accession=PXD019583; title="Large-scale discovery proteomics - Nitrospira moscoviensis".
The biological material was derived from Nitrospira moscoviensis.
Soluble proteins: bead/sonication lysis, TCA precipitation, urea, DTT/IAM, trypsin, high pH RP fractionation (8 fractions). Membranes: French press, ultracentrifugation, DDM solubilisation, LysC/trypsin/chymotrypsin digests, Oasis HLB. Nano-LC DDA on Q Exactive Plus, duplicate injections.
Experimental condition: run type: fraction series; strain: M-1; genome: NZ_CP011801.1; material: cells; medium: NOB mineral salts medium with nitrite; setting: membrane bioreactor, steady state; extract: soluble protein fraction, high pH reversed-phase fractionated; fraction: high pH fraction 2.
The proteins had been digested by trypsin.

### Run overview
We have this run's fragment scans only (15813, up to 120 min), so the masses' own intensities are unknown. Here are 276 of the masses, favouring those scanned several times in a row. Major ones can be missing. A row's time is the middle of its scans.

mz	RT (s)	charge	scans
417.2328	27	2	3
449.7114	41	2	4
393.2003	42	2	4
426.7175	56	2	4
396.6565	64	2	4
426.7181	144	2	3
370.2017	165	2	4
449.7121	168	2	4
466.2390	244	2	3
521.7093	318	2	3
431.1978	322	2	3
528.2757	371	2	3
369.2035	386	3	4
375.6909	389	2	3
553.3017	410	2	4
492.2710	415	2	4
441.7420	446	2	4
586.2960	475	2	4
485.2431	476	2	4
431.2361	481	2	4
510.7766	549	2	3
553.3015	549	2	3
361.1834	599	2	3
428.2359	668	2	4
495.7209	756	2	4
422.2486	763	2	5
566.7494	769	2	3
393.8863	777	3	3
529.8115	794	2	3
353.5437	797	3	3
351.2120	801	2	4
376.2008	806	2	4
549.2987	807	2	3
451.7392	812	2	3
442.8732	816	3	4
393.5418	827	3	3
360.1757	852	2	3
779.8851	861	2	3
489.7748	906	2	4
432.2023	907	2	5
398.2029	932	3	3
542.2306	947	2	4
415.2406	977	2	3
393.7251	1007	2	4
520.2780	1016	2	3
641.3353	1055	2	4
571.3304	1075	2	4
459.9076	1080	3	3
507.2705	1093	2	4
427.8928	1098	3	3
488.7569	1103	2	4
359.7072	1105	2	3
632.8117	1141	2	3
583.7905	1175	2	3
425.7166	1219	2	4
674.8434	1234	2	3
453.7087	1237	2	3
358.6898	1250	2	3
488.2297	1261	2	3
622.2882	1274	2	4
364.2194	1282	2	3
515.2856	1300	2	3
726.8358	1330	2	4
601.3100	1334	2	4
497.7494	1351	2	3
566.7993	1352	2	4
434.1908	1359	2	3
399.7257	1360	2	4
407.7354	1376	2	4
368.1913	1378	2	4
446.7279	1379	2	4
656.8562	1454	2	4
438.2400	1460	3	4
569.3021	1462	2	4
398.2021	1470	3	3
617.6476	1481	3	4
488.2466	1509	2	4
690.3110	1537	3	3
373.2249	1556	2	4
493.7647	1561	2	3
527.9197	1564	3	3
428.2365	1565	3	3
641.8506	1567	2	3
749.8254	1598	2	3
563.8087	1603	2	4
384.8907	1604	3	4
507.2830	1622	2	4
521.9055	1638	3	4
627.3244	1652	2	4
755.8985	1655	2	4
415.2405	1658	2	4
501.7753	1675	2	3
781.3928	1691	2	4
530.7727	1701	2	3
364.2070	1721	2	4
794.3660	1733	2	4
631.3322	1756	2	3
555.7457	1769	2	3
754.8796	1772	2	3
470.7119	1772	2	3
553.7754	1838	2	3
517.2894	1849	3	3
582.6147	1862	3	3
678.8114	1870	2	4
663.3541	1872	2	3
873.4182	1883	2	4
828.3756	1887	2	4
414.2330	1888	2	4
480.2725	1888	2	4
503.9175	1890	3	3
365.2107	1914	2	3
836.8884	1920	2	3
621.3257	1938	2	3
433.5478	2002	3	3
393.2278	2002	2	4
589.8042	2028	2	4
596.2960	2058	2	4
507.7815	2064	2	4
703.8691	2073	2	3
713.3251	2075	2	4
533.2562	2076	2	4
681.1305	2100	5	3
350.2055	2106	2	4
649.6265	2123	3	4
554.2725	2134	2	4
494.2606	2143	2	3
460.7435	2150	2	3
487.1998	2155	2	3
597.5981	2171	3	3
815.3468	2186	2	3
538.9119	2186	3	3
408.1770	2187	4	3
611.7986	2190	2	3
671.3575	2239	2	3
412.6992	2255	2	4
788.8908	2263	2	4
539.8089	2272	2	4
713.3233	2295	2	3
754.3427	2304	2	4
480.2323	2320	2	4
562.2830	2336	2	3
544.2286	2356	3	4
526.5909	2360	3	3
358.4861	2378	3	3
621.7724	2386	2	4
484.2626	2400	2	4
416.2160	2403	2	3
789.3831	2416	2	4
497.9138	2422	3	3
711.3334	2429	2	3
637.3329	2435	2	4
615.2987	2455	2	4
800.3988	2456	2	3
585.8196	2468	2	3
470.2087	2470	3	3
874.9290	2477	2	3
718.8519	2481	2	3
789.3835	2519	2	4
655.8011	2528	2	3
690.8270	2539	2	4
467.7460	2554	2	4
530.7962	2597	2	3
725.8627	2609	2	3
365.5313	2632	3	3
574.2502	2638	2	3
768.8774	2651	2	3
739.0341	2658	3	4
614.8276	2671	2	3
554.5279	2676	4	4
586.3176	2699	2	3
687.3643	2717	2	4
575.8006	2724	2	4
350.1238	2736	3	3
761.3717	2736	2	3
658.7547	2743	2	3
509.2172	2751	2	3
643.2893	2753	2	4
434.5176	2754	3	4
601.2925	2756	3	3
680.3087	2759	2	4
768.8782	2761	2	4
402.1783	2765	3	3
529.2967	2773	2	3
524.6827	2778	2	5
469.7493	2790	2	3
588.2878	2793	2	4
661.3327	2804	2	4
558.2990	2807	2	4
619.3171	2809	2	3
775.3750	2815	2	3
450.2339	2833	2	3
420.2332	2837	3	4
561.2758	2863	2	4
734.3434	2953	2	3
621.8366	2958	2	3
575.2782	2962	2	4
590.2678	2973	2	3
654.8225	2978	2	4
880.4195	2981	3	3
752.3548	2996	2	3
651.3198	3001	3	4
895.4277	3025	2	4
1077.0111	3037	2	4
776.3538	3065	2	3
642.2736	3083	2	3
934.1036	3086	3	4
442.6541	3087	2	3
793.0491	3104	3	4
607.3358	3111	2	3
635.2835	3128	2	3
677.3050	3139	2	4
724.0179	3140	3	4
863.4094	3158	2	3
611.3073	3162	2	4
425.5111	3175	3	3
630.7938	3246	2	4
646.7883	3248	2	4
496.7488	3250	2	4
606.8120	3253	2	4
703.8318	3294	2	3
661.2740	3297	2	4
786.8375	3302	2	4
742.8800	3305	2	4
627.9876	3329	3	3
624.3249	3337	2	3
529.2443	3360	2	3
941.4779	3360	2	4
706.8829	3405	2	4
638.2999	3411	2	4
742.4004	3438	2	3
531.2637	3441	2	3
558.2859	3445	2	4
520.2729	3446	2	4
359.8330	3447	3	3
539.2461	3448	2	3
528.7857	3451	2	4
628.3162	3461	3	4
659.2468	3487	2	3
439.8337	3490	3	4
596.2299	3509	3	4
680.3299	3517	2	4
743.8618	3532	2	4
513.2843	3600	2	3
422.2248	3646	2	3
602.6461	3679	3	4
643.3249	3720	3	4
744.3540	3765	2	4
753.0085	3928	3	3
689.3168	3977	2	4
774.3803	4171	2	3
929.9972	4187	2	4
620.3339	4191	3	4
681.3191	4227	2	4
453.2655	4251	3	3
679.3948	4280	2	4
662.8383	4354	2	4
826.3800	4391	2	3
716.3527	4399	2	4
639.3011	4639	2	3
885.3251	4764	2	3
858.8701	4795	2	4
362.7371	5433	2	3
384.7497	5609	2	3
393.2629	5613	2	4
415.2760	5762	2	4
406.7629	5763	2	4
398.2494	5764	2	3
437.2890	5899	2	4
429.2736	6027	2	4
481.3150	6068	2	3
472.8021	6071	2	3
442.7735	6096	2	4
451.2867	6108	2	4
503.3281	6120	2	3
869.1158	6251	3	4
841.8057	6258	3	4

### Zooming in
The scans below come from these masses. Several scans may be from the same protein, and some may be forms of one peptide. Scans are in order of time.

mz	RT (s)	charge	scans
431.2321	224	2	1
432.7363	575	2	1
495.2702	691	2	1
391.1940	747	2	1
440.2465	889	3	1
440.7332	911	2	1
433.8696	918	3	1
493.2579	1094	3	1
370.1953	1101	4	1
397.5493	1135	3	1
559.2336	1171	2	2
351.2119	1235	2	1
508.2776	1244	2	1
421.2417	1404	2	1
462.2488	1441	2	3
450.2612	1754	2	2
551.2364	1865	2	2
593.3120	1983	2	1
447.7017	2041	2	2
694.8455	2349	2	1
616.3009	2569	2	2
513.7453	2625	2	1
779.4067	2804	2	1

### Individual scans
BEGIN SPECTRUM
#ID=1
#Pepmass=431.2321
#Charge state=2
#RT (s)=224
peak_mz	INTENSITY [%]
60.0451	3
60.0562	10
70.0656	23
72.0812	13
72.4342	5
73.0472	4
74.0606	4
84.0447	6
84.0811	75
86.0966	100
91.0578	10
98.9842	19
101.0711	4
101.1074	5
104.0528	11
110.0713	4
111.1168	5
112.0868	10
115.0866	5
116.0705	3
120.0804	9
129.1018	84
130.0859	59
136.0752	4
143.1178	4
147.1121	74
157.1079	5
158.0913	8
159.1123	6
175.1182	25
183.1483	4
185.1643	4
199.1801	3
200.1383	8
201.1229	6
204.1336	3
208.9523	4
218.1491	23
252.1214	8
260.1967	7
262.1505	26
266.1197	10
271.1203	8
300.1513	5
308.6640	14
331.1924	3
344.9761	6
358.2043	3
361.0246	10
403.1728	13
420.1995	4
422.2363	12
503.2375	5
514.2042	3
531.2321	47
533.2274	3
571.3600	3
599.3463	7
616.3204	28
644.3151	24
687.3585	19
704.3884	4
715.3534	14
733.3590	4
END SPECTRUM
Candidate peptides:
1. MRDQLAK, probability 0.95
Identified fragments: 84.0447 imm. Q-NH3; 84.0811 imm. K-NH3; 86.0966 imm. L/I; 101.0711 imm. Q; 101.1074 imm. K; 104.0528 imm. M; 112.0868 imm. R-NH3; 129.1018 y1-H2O; 130.0859 y1-NH3; 147.1121 y1; 200.1383 y2-H2O; 201.1229 y2-NH3; 218.1491 y2; 266.1197 b4 2+; 271.1203 b2-NH3; 403.1728 b3; 503.2375 a4; 514.2042 b4-NH3; 531.2321 b4; 616.3204 a5; 644.3151 b5; 687.3585 a6; 715.3534 b6

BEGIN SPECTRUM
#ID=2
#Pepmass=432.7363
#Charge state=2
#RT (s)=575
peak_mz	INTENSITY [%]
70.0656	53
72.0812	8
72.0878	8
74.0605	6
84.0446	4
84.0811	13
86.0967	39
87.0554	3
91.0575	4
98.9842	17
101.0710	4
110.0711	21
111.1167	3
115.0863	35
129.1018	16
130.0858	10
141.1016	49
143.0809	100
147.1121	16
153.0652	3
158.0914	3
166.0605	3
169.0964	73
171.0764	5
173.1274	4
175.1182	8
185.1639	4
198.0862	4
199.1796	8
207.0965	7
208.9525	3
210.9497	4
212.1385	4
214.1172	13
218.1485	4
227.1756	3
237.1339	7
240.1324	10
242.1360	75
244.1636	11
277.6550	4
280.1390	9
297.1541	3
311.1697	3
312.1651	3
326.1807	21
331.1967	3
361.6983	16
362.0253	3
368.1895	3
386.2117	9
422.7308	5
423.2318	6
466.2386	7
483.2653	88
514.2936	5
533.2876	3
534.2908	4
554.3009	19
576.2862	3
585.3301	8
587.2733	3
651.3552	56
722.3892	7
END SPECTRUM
Candidate peptides:
1. AARDYLR, probability 0.40
Identified fragments: 86.0967 imm. L/I; 115.0863 a2; 143.0809 b2; 158.0914 y1-NH3; 175.1182 y1; 280.1390 b5-H2O 2+; 361.6983 y5 2+; 722.3892 y5

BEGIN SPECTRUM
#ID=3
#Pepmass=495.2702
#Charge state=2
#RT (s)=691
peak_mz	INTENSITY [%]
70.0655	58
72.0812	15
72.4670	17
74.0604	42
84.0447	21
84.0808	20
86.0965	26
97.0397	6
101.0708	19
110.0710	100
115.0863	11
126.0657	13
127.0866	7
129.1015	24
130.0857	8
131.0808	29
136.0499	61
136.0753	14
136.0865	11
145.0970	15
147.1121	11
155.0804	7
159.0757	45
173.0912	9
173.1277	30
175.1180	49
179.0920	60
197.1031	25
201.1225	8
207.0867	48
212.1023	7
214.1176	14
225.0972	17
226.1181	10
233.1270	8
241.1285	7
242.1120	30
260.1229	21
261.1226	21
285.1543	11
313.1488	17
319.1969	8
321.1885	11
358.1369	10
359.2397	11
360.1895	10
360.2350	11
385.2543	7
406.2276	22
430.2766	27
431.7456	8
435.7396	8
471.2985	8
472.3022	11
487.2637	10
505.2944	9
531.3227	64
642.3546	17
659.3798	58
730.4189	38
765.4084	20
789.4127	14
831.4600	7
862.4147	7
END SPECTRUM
Candidate peptides:
1. TGTAQTAALR, probability 0.99
Identified fragments: 74.0604 a1; 84.0447 imm. Q-NH3; 86.0965 imm. L/I; 101.0708 imm. Q; 131.0808 a2; 159.0757 b2; 175.1180 y1; 242.1120 b3-H2O; 260.1229 b3; 313.1488 b4-H2O; 321.1885 y6-H2O 2+; 359.2397 y3; 430.2766 y4; 435.7396 y9-H2O 2+; 531.3227 y5; 642.3546 y6-NH3; 659.3798 y6; 730.4189 y7; 831.4600 y8

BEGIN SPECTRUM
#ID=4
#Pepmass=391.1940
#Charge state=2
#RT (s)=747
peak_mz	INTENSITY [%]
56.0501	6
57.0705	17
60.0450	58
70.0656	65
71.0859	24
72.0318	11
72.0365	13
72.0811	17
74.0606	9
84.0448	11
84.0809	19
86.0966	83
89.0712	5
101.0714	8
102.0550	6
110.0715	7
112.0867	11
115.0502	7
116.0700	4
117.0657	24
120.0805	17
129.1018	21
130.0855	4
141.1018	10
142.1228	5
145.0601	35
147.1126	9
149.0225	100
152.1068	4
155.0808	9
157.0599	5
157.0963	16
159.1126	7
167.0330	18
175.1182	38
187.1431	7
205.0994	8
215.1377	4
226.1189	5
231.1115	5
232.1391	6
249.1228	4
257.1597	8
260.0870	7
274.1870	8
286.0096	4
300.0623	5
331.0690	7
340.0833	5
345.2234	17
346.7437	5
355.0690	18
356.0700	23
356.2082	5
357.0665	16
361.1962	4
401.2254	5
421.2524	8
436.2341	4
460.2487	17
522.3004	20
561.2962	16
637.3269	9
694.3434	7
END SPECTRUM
Candidate peptides:
1. SGDTFVR, probability 0.99
Identified fragments: 60.0450 a1; 72.0811 imm. V; 74.0606 imm. T; 112.0867 imm. R-NH3; 117.0657 a2; 120.0805 imm. F; 145.0601 b2; 175.1182 y1; 257.1597 y2-NH3; 260.0870 b3; 274.1870 y2; 421.2524 y3; 522.3004 y4; 637.3269 y5; 694.3434 y6

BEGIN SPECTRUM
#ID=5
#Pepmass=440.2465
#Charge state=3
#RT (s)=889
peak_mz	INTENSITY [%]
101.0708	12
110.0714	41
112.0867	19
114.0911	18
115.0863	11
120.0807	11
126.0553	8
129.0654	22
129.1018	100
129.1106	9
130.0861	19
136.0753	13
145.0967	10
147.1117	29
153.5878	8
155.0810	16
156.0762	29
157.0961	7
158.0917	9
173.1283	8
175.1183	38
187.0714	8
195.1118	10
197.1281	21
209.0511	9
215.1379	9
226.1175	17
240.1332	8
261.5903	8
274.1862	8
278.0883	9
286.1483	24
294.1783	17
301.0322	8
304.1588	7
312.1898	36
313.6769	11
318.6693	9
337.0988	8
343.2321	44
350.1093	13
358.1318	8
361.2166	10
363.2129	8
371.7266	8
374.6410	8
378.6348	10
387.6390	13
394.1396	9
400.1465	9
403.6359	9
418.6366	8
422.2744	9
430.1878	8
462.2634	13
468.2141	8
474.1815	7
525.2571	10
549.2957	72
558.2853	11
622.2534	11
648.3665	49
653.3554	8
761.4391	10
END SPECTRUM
Candidate peptides:
1. KEGDKLVSTSVR, probability 0.99
Identified fragments: 112.0867 imm. R-NH3; 158.0917 y1-NH3; 175.1183 y1; 240.1332 b2-H2O; 274.1862 y2; 361.2166 y3; 430.1878 b4; 462.2634 y4; 549.2957 y5; 558.2853 b5; 648.3665 y6; 653.3554 b6-H2O; 761.4391 y7

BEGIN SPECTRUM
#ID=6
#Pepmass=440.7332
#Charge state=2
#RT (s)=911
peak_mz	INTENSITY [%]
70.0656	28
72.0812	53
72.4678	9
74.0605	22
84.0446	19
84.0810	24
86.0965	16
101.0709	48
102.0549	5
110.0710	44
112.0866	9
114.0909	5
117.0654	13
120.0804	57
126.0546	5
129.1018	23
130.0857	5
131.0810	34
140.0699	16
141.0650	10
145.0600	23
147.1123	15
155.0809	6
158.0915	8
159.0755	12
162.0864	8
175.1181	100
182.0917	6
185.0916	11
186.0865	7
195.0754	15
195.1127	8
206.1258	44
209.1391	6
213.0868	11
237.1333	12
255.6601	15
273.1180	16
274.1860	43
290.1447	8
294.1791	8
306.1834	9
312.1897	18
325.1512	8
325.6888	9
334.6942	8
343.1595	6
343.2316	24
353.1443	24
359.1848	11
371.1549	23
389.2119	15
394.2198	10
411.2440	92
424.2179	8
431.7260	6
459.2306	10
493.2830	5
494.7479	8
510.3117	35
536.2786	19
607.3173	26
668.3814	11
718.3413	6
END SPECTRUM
Candidate peptides:
1. (-17.03)-QTGTVHVR, probability 0.99
Identified fragments: 72.0812 imm. V; 74.0605 imm. T; 84.0446 a1; 101.0709 imm. Q; 110.0710 imm. H; 112.0866 imm. R-NH3; 131.0810 int. TG-CO; 141.0650 int. TG-H2O; 158.0915 y1-NH3; 159.0755 int. TG; 175.1181 y1; 185.0916 a2; 195.0754 b2-H2O; 209.1391 int. VH-CO; 213.0868 b2; 237.1333 int. VH; 255.6601 y4 2+; 274.1860 y2; 306.1834 y5 2+; 325.6888 y6-H2O 2+; 334.6942 y6 2+; 343.1595 a4; 353.1443 b4-H2O; 371.1549 b4; 394.2198 y3-NH3; 411.2440 y3; 431.7260 precursor-H2O 2+; 493.2830 y4-NH3; 510.3117 y4; 668.3814 y6
Apparently also in the isolation window: SGQAFVDR [z=2] - 145.0600 b2; 273.1180 b3; 290.1447 y2; 389.2119 y3; 536.2786 y4; 607.3173 y5

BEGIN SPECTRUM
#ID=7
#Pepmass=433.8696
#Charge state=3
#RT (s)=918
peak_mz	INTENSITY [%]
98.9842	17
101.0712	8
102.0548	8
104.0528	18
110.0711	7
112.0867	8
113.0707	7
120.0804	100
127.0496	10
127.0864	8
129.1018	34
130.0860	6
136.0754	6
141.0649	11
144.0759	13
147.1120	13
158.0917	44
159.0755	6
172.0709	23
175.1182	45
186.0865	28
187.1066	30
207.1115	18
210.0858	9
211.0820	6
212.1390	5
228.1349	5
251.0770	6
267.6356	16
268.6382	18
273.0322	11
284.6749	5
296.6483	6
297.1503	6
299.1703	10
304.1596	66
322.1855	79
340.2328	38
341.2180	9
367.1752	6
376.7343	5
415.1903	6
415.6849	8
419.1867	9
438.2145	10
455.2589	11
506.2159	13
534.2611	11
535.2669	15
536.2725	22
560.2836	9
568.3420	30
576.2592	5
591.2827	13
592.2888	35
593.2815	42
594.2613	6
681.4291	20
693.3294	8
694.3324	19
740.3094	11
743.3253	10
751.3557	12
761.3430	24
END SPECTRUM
Candidate peptides:
1. MKQTAFSSDER, probability 0.99
Identified fragments: 101.0712 imm. Q; 102.0548 imm. E; 104.0528 imm. M; 112.0867 imm. R-NH3; 120.0804 imm. F; 158.0917 y1-NH3; 175.1182 y1; 304.1596 y2; 419.1867 y3; 506.2159 y4; 560.2836 b5

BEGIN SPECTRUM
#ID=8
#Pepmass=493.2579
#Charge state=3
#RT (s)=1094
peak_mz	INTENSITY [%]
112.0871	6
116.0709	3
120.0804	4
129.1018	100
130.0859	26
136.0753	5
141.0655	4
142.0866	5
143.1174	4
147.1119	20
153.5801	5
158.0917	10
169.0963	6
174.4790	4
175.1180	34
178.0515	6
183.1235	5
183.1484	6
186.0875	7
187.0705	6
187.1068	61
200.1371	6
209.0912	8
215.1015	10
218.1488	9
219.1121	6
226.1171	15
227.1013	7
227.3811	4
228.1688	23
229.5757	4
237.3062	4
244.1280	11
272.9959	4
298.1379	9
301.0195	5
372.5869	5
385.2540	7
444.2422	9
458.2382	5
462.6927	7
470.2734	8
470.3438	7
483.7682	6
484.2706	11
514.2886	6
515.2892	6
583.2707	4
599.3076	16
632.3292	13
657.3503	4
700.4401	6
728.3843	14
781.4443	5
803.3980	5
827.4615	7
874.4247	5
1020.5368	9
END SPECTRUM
Candidate peptides:
1. DVDKSVYRPEAAK, probability 0.90
Identified fragments: 112.0871 imm. R-NH3; 129.1018 y1-H2O; 130.0859 y1-NH3; 136.0753 imm. Y; 147.1119 y1; 187.1068 a2; 200.1371 y2-H2O; 215.1015 b2; 218.1488 y2; 298.1379 int. PEA; 632.3292 y11 2+; 1020.5368 y9

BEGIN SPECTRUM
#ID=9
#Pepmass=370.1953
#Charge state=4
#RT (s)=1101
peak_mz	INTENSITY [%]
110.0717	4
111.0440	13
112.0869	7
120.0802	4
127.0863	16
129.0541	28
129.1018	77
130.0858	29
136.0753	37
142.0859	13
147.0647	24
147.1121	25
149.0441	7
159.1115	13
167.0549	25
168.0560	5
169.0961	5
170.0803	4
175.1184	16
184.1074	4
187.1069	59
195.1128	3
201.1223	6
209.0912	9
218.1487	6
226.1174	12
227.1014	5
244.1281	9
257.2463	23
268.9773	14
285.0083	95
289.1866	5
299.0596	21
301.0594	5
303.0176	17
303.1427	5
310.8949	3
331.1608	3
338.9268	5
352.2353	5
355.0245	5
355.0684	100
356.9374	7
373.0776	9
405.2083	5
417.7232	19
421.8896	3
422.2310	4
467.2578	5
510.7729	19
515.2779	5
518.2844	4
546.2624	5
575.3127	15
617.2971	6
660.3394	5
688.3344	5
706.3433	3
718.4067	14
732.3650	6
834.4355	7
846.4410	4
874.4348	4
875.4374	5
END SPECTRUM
Candidate peptides:
1. DVDKSVYRPEAAK, probability 0.99
Identified fragments: 112.0869 imm. R-NH3; 129.1018 y1-H2O; 130.0858 y1-NH3; 136.0753 imm. Y; 147.1121 y1; 187.1069 a2; 201.1223 y2-NH3; 218.1487 y2; 289.1866 y3; 331.1608 int. DKS; 417.7232 y7 2+; 421.8896 y11 3+; 467.2578 y8 2+; 510.7729 y9 2+; 515.2779 y5; 546.2624 int. YRPE; 834.4355 y7

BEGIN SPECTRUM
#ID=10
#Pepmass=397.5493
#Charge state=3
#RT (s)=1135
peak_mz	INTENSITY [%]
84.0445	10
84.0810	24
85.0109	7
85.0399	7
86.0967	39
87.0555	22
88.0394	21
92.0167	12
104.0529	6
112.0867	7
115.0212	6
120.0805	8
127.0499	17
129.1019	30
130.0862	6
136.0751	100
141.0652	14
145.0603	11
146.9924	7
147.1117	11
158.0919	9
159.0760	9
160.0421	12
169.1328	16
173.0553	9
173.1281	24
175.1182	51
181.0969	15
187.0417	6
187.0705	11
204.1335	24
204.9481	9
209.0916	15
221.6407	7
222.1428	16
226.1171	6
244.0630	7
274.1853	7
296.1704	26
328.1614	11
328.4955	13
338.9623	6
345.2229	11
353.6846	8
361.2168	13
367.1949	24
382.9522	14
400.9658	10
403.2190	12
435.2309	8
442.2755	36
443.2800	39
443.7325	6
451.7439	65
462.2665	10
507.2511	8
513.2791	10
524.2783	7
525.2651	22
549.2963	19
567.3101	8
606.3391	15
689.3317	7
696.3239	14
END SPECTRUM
Relative to scan 5, the neutral mass is about 128.09 Da lighter. Recurring here: scan 5's y1, y2, y3, y4 and y5.
Candidate peptides:
1. EGDKLVSTSVR, probability 0.99
Identified fragments: 84.0445 imm. E-H2O; 84.0810 imm. K-NH3; 86.0967 imm. L/I; 88.0394 imm. D; 112.0867 imm. R-NH3; 158.0919 y1-NH3; 159.0760 a2; 175.1182 y1; 187.0705 b2; 274.1853 y2; 361.2168 y3; 462.2665 y4; 525.2651 b5-H2O; 549.2963 y5

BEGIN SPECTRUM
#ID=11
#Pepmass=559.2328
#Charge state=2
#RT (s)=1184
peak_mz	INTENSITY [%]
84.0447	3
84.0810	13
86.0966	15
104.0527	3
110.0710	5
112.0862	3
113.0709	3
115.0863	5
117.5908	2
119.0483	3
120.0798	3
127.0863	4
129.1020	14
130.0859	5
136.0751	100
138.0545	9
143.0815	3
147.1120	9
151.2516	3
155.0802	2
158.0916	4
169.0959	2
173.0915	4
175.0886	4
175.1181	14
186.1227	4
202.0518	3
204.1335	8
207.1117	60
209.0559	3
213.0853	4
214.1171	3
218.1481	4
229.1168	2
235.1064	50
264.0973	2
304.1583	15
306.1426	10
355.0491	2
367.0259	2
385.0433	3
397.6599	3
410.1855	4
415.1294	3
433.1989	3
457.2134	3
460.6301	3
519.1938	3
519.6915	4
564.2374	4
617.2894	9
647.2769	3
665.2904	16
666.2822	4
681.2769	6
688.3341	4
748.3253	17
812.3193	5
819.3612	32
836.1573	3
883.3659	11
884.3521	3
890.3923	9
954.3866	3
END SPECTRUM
Candidate peptides:
1. YAAM(+15.99)TMEER, probability 0.99
Identified fragments: 84.0447 imm. E-H2O; 104.0527 imm. M; 112.0862 imm. R-NH3; 115.0863 int. AA-CO; 136.0751 imm. Y; 143.0815 int. AA; 158.0916 y1-NH3; 175.1181 y1; 207.1117 a2; 235.1064 b2; 304.1583 y2; 306.1426 b3; 397.6599 y6-H2O 2+; 433.1989 y3; 564.2374 y4; 647.2769 y5-H2O; 665.2904 y5; 748.3253 y6-CH4SO; 812.3193 y6; 819.3612 y7-CH4SO; 883.3659 y7; 890.3923 y8-CH4SO; 954.3866 y8

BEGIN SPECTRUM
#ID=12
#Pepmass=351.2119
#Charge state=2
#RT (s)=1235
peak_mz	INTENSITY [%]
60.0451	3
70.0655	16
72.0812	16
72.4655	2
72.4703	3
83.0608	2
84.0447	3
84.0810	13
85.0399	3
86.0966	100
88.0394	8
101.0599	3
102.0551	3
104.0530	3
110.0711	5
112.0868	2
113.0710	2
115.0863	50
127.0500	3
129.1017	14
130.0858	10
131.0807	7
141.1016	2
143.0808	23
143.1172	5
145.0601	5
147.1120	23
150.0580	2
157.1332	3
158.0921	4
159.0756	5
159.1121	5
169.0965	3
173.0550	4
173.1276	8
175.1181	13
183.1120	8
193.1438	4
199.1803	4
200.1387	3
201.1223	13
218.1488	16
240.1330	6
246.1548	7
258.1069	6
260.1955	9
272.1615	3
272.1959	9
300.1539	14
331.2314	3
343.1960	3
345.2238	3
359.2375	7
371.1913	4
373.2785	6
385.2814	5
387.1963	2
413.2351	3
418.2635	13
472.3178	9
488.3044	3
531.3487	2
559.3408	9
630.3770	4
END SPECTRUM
Candidate peptides:
1. AAADLLK, probability 0.70
2. AAVELAK, probability 0.20
3. AAVEALK, probability 0.05
Another sequence also explains some of the peaks.
Identified fragments under the best match: 84.0810 imm. K-NH3; 86.0966 imm. L/I; 88.0394 imm. D; 115.0863 a2; 129.1017 y1-H2O; 130.0858 y1-NH3; 143.0808 b2; 147.1120 y1; 258.1069 int. AAD; 260.1955 y2; 300.1539 int. ADL; 371.1913 int. AADL; 373.2785 y3; 413.2351 int. ADLL; 488.3044 y4; 559.3408 y5; 630.3770 y6

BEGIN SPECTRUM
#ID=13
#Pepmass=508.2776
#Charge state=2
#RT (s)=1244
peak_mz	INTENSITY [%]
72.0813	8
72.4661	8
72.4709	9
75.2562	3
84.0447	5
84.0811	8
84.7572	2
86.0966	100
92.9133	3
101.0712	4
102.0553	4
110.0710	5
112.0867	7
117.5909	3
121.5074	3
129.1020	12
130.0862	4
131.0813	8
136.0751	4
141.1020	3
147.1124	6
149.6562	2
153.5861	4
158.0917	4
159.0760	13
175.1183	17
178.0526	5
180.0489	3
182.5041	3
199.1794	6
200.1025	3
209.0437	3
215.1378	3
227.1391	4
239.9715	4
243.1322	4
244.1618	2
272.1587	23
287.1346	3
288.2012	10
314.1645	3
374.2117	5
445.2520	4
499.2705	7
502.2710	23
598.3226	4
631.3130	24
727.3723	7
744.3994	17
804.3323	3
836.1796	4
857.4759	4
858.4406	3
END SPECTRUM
Candidate peptides:
1. SAIIEGAAQR, probability 0.99
Identified fragments: 84.0447 imm. E-H2O; 86.0966 imm. L/I; 101.0712 imm. Q; 102.0553 imm. E; 112.0867 imm. R-NH3; 131.0813 a2; 158.0917 y1-NH3; 159.0760 b2; 175.1183 y1; 200.1025 int. AQ; 215.1378 int. IE-CO; 243.1322 int. IE; 244.1618 a3; 272.1587 b3; 374.2117 y3; 445.2520 y4; 499.2705 precursor-H2O 2+; 502.2710 y5; 631.3130 y6; 727.3723 y7-NH3; 744.3994 y7; 857.4759 y8

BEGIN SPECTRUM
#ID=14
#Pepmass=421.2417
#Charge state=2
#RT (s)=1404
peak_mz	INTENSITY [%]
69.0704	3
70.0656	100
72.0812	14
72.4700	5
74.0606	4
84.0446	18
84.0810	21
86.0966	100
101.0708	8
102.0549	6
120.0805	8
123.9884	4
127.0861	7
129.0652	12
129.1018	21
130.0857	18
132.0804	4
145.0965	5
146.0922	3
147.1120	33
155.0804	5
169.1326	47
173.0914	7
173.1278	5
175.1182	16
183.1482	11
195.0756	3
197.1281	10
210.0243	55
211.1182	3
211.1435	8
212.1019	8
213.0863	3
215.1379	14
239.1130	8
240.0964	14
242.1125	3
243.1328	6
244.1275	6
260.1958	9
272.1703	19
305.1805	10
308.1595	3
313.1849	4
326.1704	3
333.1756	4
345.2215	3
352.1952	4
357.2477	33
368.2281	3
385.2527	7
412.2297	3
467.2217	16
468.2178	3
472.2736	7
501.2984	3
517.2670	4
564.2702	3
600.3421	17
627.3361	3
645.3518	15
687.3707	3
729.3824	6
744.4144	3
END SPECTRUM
Candidate peptides:
1. QQIDPLK, probability 0.98
Identified fragments: 70.0656 imm. P; 84.0446 imm. Q-NH3; 84.0810 imm. K-NH3; 86.0966 imm. L/I; 101.0708 a1; 129.1018 y1-H2O; 130.0857 y1-NH3; 147.1120 y1; 183.1482 int. PL-CO; 211.1435 int. PL; 213.0863 int. DP; 239.1130 b2-H2O; 240.0964 b2-NH3; 260.1958 y2; 326.1704 int. IDP; 352.1952 b3-H2O; 357.2477 y3; 412.2297 precursor-H2O 2+; 467.2217 b4-H2O; 468.2178 b4-NH3; 472.2736 y4; 564.2702 b5-H2O

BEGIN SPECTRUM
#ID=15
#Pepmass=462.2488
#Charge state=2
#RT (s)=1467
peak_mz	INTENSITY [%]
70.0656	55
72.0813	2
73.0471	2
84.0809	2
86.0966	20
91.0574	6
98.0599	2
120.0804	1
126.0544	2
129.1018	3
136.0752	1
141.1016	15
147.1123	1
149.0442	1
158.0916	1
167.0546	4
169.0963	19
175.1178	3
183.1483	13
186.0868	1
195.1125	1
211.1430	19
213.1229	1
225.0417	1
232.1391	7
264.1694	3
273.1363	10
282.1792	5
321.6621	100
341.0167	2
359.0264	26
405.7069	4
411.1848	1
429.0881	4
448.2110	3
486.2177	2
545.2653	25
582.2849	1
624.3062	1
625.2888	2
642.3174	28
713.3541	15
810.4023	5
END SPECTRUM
Candidate peptides:
1. LPAPPSEGR, probability 0.99
Identified fragments: 70.0656 imm. P; 86.0966 imm. L/I; 141.1016 int. PA-CO; 158.0916 y1-NH3; 169.0963 int. PA; 175.1178 y1; 183.1483 a2; 195.1125 int. PP; 211.1430 b2; 232.1391 y2; 264.1694 b3-H2O; 273.1363 y5 2+; 282.1792 b3; 321.6621 y6 2+; 405.7069 y8 2+; 411.1848 int. PPSE; 448.2110 y4; 545.2653 y5; 624.3062 y6-H2O; 625.2888 y6-NH3; 642.3174 y6; 713.3541 y7; 810.4023 y8

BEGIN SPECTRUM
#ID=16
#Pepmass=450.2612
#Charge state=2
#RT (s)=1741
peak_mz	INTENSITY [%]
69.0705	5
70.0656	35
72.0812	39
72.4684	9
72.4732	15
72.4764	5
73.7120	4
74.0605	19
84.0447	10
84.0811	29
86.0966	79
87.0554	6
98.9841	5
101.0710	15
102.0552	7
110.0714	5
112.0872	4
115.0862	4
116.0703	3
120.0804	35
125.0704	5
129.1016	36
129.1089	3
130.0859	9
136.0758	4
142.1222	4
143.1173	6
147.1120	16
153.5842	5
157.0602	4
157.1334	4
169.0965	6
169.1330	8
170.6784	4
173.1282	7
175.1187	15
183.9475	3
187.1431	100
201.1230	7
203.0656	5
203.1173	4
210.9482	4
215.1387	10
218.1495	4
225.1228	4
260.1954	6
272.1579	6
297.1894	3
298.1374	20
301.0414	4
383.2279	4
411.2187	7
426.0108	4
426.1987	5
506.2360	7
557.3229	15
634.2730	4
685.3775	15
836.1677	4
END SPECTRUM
Candidate peptides:
1. TLGAPAELK, probability 0.99
Identified fragments: 70.0656 imm. P; 74.0605 a1; 84.0447 imm. E-H2O; 84.0811 imm. K-NH3; 86.0966 imm. L/I; 102.0552 imm. E; 129.1016 y1-H2O; 130.0859 y1-NH3; 147.1120 y1; 169.0965 int. AP; 187.1431 a2; 215.1387 b2; 260.1954 y2; 272.1579 b3; 298.1374 int. PAE; 411.2187 int. PAEL; 557.3229 y5; 685.3775 y7

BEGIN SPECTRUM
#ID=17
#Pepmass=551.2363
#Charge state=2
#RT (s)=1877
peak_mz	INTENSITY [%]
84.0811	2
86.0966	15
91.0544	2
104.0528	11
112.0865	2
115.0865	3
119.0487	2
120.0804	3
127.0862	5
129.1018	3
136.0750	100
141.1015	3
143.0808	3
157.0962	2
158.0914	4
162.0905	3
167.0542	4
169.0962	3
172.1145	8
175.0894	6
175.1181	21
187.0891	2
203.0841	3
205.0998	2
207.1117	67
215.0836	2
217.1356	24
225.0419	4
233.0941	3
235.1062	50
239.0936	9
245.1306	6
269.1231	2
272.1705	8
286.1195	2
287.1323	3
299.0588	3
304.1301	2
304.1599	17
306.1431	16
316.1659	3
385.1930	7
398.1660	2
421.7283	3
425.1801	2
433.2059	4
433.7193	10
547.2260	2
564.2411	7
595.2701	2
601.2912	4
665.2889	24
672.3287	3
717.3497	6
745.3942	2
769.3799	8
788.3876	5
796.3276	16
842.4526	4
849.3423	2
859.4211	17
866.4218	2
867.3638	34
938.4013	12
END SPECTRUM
Compared with scan 11, the neutral mass is about 15.99 Da lighter. Shared peaks include that scan's b2, b3, y1, y2, y3, y4 and y5. Shifted by that mass: that scan's y6 to 796.3276, y7 to 867.3638, y8 to 938.4013.
Candidate peptides:
1. YAAMTMEER, probability 0.99
Identified fragments: 104.0528 imm. M; 112.0865 imm. R-NH3; 115.0865 int. AA-CO; 136.0750 imm. Y; 143.0808 int. AA; 158.0914 y1-NH3; 175.0894 int. AM-CO; 175.1181 y1; 203.0841 int. AM; 205.0998 int. MT-CO; 207.1117 a2; 215.0836 int. MT-H2O; 233.0941 int. MT; 235.1062 b2; 286.1195 int. AMT-H2O; 287.1323 y2-NH3; 304.1301 int. AMT; 304.1599 y2; 306.1431 b3; 425.1801 y7-H2O 2+; 433.2059 y3; 564.2411 y4; 665.2889 y5; 796.3276 y6; 867.3638 y7; 938.4013 y8

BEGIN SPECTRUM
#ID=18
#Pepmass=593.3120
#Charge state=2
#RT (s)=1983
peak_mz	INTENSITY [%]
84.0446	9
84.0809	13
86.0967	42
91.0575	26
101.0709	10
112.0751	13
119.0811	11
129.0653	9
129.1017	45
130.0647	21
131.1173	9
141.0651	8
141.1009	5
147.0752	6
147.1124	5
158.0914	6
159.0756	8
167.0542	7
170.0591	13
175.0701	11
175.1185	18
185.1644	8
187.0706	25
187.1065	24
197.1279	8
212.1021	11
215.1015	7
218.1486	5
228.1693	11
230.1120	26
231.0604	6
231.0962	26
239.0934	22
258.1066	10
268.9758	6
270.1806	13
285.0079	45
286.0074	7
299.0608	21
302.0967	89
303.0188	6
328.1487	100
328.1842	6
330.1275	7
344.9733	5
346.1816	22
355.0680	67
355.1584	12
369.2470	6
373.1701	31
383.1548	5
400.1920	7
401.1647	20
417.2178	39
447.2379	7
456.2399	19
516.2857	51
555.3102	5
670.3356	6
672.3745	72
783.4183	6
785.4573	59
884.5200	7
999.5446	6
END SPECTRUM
Candidate peptides:
1. ADDVIK(+27.99)VAGNR, probability 0.90
Identified fragments: 86.0967 imm. L/I; 158.0914 y1-NH3; 159.0756 a2; 175.1185 y1; 187.0706 b2; 302.0967 b3; 328.1842 int. DVI; 330.1275 int. DDV; 346.1816 y3; 369.2470 int. VIK(+27.99); 373.1701 a4; 383.1548 b4-H2O; 400.1920 y4-NH3; 401.1647 b4; 417.2178 y4; 516.2857 y5; 670.3356 b6; 672.3745 y6; 785.4573 y7; 884.5200 y8; 999.5446 y9

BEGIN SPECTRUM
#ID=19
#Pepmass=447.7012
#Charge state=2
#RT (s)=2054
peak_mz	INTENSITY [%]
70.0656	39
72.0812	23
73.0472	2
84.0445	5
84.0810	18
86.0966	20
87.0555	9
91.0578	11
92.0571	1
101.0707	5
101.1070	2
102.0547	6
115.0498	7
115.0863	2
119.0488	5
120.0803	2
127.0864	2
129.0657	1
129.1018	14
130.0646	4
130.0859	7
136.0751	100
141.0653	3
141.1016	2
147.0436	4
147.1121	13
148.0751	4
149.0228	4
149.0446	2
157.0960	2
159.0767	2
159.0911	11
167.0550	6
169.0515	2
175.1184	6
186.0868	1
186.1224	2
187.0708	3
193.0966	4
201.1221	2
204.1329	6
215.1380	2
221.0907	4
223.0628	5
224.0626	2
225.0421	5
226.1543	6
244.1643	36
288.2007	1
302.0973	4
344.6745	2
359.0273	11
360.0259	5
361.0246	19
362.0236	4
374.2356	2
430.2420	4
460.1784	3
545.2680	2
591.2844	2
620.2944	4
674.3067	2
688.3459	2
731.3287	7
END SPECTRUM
Candidate peptides:
1. YGEDWPK, probability 0.99
Identified fragments: 70.0656 imm. P; 84.0445 imm. E-H2O; 84.0810 imm. K-NH3; 101.1070 imm. K; 102.0547 imm. E; 129.1018 y1-H2O; 130.0859 y1-NH3; 136.0751 imm. Y; 147.1121 y1; 159.0767 int. GE-CO; 159.0911 imm. W; 187.0708 int. GE; 193.0966 a2; 221.0907 b2; 226.1543 y2-H2O; 244.1643 y2; 302.0973 int. GED; 430.2420 y3; 545.2680 y4; 674.3067 y5; 731.3287 y6

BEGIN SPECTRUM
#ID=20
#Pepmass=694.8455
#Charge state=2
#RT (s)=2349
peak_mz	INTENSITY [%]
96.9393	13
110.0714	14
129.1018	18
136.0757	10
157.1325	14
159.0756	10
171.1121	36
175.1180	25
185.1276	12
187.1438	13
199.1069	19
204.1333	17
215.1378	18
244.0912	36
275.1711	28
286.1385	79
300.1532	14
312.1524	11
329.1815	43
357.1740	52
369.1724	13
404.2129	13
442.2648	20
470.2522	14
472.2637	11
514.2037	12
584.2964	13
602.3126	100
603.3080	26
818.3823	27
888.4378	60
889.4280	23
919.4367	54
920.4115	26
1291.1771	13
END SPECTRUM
Candidate peptides:
1. LGN(+0.98)ALTTDPTEAGK, probability 0.99
Identified fragments: 129.1018 y1-H2O; 157.1325 int. AL-CO; 171.1121 b2; 185.1276 int. AL; 187.1438 int. LT-CO; 199.1069 int. PT; 204.1333 y2; 215.1378 int. LT; 244.0912 int. GN(+0.98)A; 275.1711 y3; 286.1385 b3; 300.1532 int. N(+0.98)AL; 329.1815 a4; 357.1740 b4; 404.2129 y4; 442.2648 a5; 470.2522 b5; 584.2964 y6-H2O; 602.3126 y6; 818.3823 y8; 919.4367 y9

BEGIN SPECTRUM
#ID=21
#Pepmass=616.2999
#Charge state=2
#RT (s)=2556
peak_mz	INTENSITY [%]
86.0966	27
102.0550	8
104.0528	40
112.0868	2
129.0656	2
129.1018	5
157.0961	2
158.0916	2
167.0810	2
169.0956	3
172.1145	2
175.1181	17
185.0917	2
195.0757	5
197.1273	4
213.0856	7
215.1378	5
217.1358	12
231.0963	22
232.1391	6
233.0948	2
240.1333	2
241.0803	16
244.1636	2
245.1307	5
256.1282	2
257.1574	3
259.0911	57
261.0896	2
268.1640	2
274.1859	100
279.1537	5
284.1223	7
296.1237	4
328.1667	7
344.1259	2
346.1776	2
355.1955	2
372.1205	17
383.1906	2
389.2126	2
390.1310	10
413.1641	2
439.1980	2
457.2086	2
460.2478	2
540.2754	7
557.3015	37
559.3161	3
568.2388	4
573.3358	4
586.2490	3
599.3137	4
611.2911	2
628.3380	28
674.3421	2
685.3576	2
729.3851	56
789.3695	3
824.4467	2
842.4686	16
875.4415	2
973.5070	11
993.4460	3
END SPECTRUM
Candidate peptides:
1. EEMLTAPADVR, probability 0.99
Identified fragments: 86.0966 imm. L/I; 102.0550 a1; 104.0528 imm. M; 112.0868 imm. R-NH3; 158.0916 y1-NH3; 169.0956 int. AP; 175.1181 y1; 197.1273 int. LT-H2O; 215.1378 int. LT; 217.1358 int. ML-CO; 231.0963 a2; 233.0948 int. EM-CO; 240.1333 int. APA; 241.0803 b2-H2O; 245.1307 int. ML; 257.1574 y2-NH3; 259.0911 b2; 261.0896 int. EM; 274.1859 y2; 279.1537 y5 2+; 284.1223 int. PAD; 328.1667 int. MLT-H2O; 346.1776 int. MLT; 372.1205 b3-H2O; 383.1906 int. PADV; 389.2126 y3; 390.1310 b3; 460.2478 y4; 540.2754 y5-NH3; 557.3015 y5; 586.2490 b5-H2O; 628.3380 y6; 729.3851 y7; 842.4686 y8; 973.5070 y9

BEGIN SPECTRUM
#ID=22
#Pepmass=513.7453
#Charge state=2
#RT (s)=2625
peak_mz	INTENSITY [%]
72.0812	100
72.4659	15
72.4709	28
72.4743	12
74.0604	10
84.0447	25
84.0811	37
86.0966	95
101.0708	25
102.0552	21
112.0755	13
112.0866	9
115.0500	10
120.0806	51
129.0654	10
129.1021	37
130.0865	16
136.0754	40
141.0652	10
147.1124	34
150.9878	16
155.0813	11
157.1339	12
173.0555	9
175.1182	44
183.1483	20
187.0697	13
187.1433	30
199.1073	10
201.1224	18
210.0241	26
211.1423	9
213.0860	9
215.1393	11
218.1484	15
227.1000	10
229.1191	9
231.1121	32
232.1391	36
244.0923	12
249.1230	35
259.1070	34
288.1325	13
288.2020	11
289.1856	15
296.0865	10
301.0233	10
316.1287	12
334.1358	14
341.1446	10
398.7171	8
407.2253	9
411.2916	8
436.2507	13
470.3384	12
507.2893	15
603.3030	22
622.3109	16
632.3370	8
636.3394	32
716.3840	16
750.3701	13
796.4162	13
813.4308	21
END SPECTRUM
Candidate peptides:
1. EFGADAFAAK, probability 0.99
Identified fragments: 84.0447 imm. E-H2O; 84.0811 imm. K-NH3; 102.0552 a1; 120.0806 imm. F; 129.1021 y1-H2O; 130.0865 y1-NH3; 147.1124 y1; 201.1224 y2-NH3; 218.1484 y2; 244.0923 int. GAD; 249.1230 a2; 259.1070 b2-H2O; 289.1856 y3; 316.1287 b3-H2O; 334.1358 b3; 436.2507 y4; 507.2893 y5; 622.3109 y6; 750.3701 y8

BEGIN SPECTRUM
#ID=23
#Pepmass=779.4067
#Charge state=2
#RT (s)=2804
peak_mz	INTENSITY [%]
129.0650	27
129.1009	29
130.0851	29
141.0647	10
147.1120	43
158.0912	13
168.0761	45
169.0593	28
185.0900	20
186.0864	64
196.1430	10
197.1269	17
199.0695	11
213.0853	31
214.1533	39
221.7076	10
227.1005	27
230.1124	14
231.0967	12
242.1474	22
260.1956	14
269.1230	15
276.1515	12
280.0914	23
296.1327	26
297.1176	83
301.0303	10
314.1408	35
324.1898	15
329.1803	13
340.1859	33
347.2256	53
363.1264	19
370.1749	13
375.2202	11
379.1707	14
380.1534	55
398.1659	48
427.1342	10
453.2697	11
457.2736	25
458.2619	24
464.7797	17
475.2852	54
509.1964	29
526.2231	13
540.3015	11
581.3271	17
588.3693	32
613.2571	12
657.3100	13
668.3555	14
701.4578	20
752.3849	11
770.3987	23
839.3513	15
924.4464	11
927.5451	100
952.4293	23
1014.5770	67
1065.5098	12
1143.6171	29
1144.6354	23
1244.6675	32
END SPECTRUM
Candidate peptides:
1. QGQTESPELIQSIK, probability 0.99
Identified fragments: 129.1009 y1-H2O; 130.0851 y1-NH3; 147.1120 y1; 158.0912 a2; 168.0761 b2-H2O; 169.0593 b2-NH3; 185.0900 int. SP; 186.0864 b2; 213.0853 int. TE-H2O; 214.1533 int. IQ-CO; 227.1005 int. PE; 230.1124 int. QT; 231.0967 int. TE; 242.1474 int. IQ; 260.1956 y2; 296.1327 b3-H2O; 297.1176 b3-NH3; 314.1408 b3; 329.1803 int. IQS; 340.1859 int. PEL; 347.2256 y3; 398.1659 b4-NH3; 453.2697 int. PELI; 457.2736 y4-H2O; 458.2619 y4-NH3; 475.2852 y4; 526.2231 b5-H2O; 581.3271 int. PELIQ; 588.3693 y5; 613.2571 b6-H2O; 668.3555 int. PELIQS; 701.4578 y6; 770.3987 precursor-H2O 2+; 839.3513 b8-H2O; 927.5451 y8; 952.4293 b9-H2O; 1014.5770 y9; 1065.5098 b10-H2O; 1143.6171 y10; 1244.6675 y11

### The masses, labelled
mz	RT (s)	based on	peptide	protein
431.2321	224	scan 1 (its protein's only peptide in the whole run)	MRDQLAK	pyrE (rests on one peptide)
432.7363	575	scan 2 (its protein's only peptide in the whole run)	AARDYLR (only a guess)	Putative Mechanosensitive ion channel family protein (A0A0K2GJA2), if the peptide is right (rests on one peptide)
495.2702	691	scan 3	TGTAQTAALR	mrdA
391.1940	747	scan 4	SGDTFVR	hemC
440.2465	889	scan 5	KEGDKLVSTSVR	oxaA
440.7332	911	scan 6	(-17.03)-QTGTVHVR	oxaA
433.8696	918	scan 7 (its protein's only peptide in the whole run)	MKQTAFSSDER	focA (rests on one peptide)
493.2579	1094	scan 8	DVDKSVYRPEAAK	Dienelactone hydrolase-like enzyme (A0A0K2GA41)
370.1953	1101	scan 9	DVDKSVYRPEAAK	Dienelactone hydrolase-like enzyme (A0A0K2GA41)
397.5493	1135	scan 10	EGDKLVSTSVR	oxaA
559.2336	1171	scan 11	YAAM(+15.99)TMEER	Uncharacterized protein (A0A0K2G915)
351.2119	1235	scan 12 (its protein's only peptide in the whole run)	AAADLLK (uncertain)	gltA, if the peptide is right (rests on one peptide)
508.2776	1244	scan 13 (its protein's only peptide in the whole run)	SAIIEGAAQR	cusA (rests on one peptide)
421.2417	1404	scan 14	QQIDPLK	GmrSD restriction endonucleases N-terminal domain-containing protein (A0A0K2GA33)
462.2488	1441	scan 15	LPAPPSEGR	oxaA
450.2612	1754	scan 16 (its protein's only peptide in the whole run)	TLGAPAELK	drrA (rests on one peptide)
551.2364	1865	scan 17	YAAMTMEER	Uncharacterized protein (A0A0K2G915)
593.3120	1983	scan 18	ADDVIK(+27.99)VAGNR	acsA
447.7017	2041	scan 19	YGEDWPK	acsA
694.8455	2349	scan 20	LGN(+0.98)ALTTDPTEAGK	Dienelactone hydrolase-like enzyme (A0A0K2GA41)
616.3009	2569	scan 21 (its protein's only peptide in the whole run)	EEMLTAPADVR	DUF6754 domain-containing protein (A0A0K2GFG0) (rests on one peptide)
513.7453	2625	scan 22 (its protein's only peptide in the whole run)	EFGADAFAAK	htpX (rests on one peptide)
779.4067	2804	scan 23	QGQTESPELIQSIK	acsA

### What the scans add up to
- Scans 5, 6, 10 and 15: 4 peptides of Membrane protein insertase YidC (oxaA, A0A0K2G780). These scans cover residues 278-306 of its 563 residues.
- Scans 8, 9 and 20: 2 peptides of Dienelactone hydrolase-like enzyme (NITMOv2_1414, A0A0K2GA41). These scans cover residues 72-85 and 208-220 of its 235 residues.
- Scans 18, 19 and 23: 3 peptides of Acetate--CoA ligase (acsA, A0A0K2GF43). These scans cover residues 367-373, 513-523 and 564-577 of its 629 residues.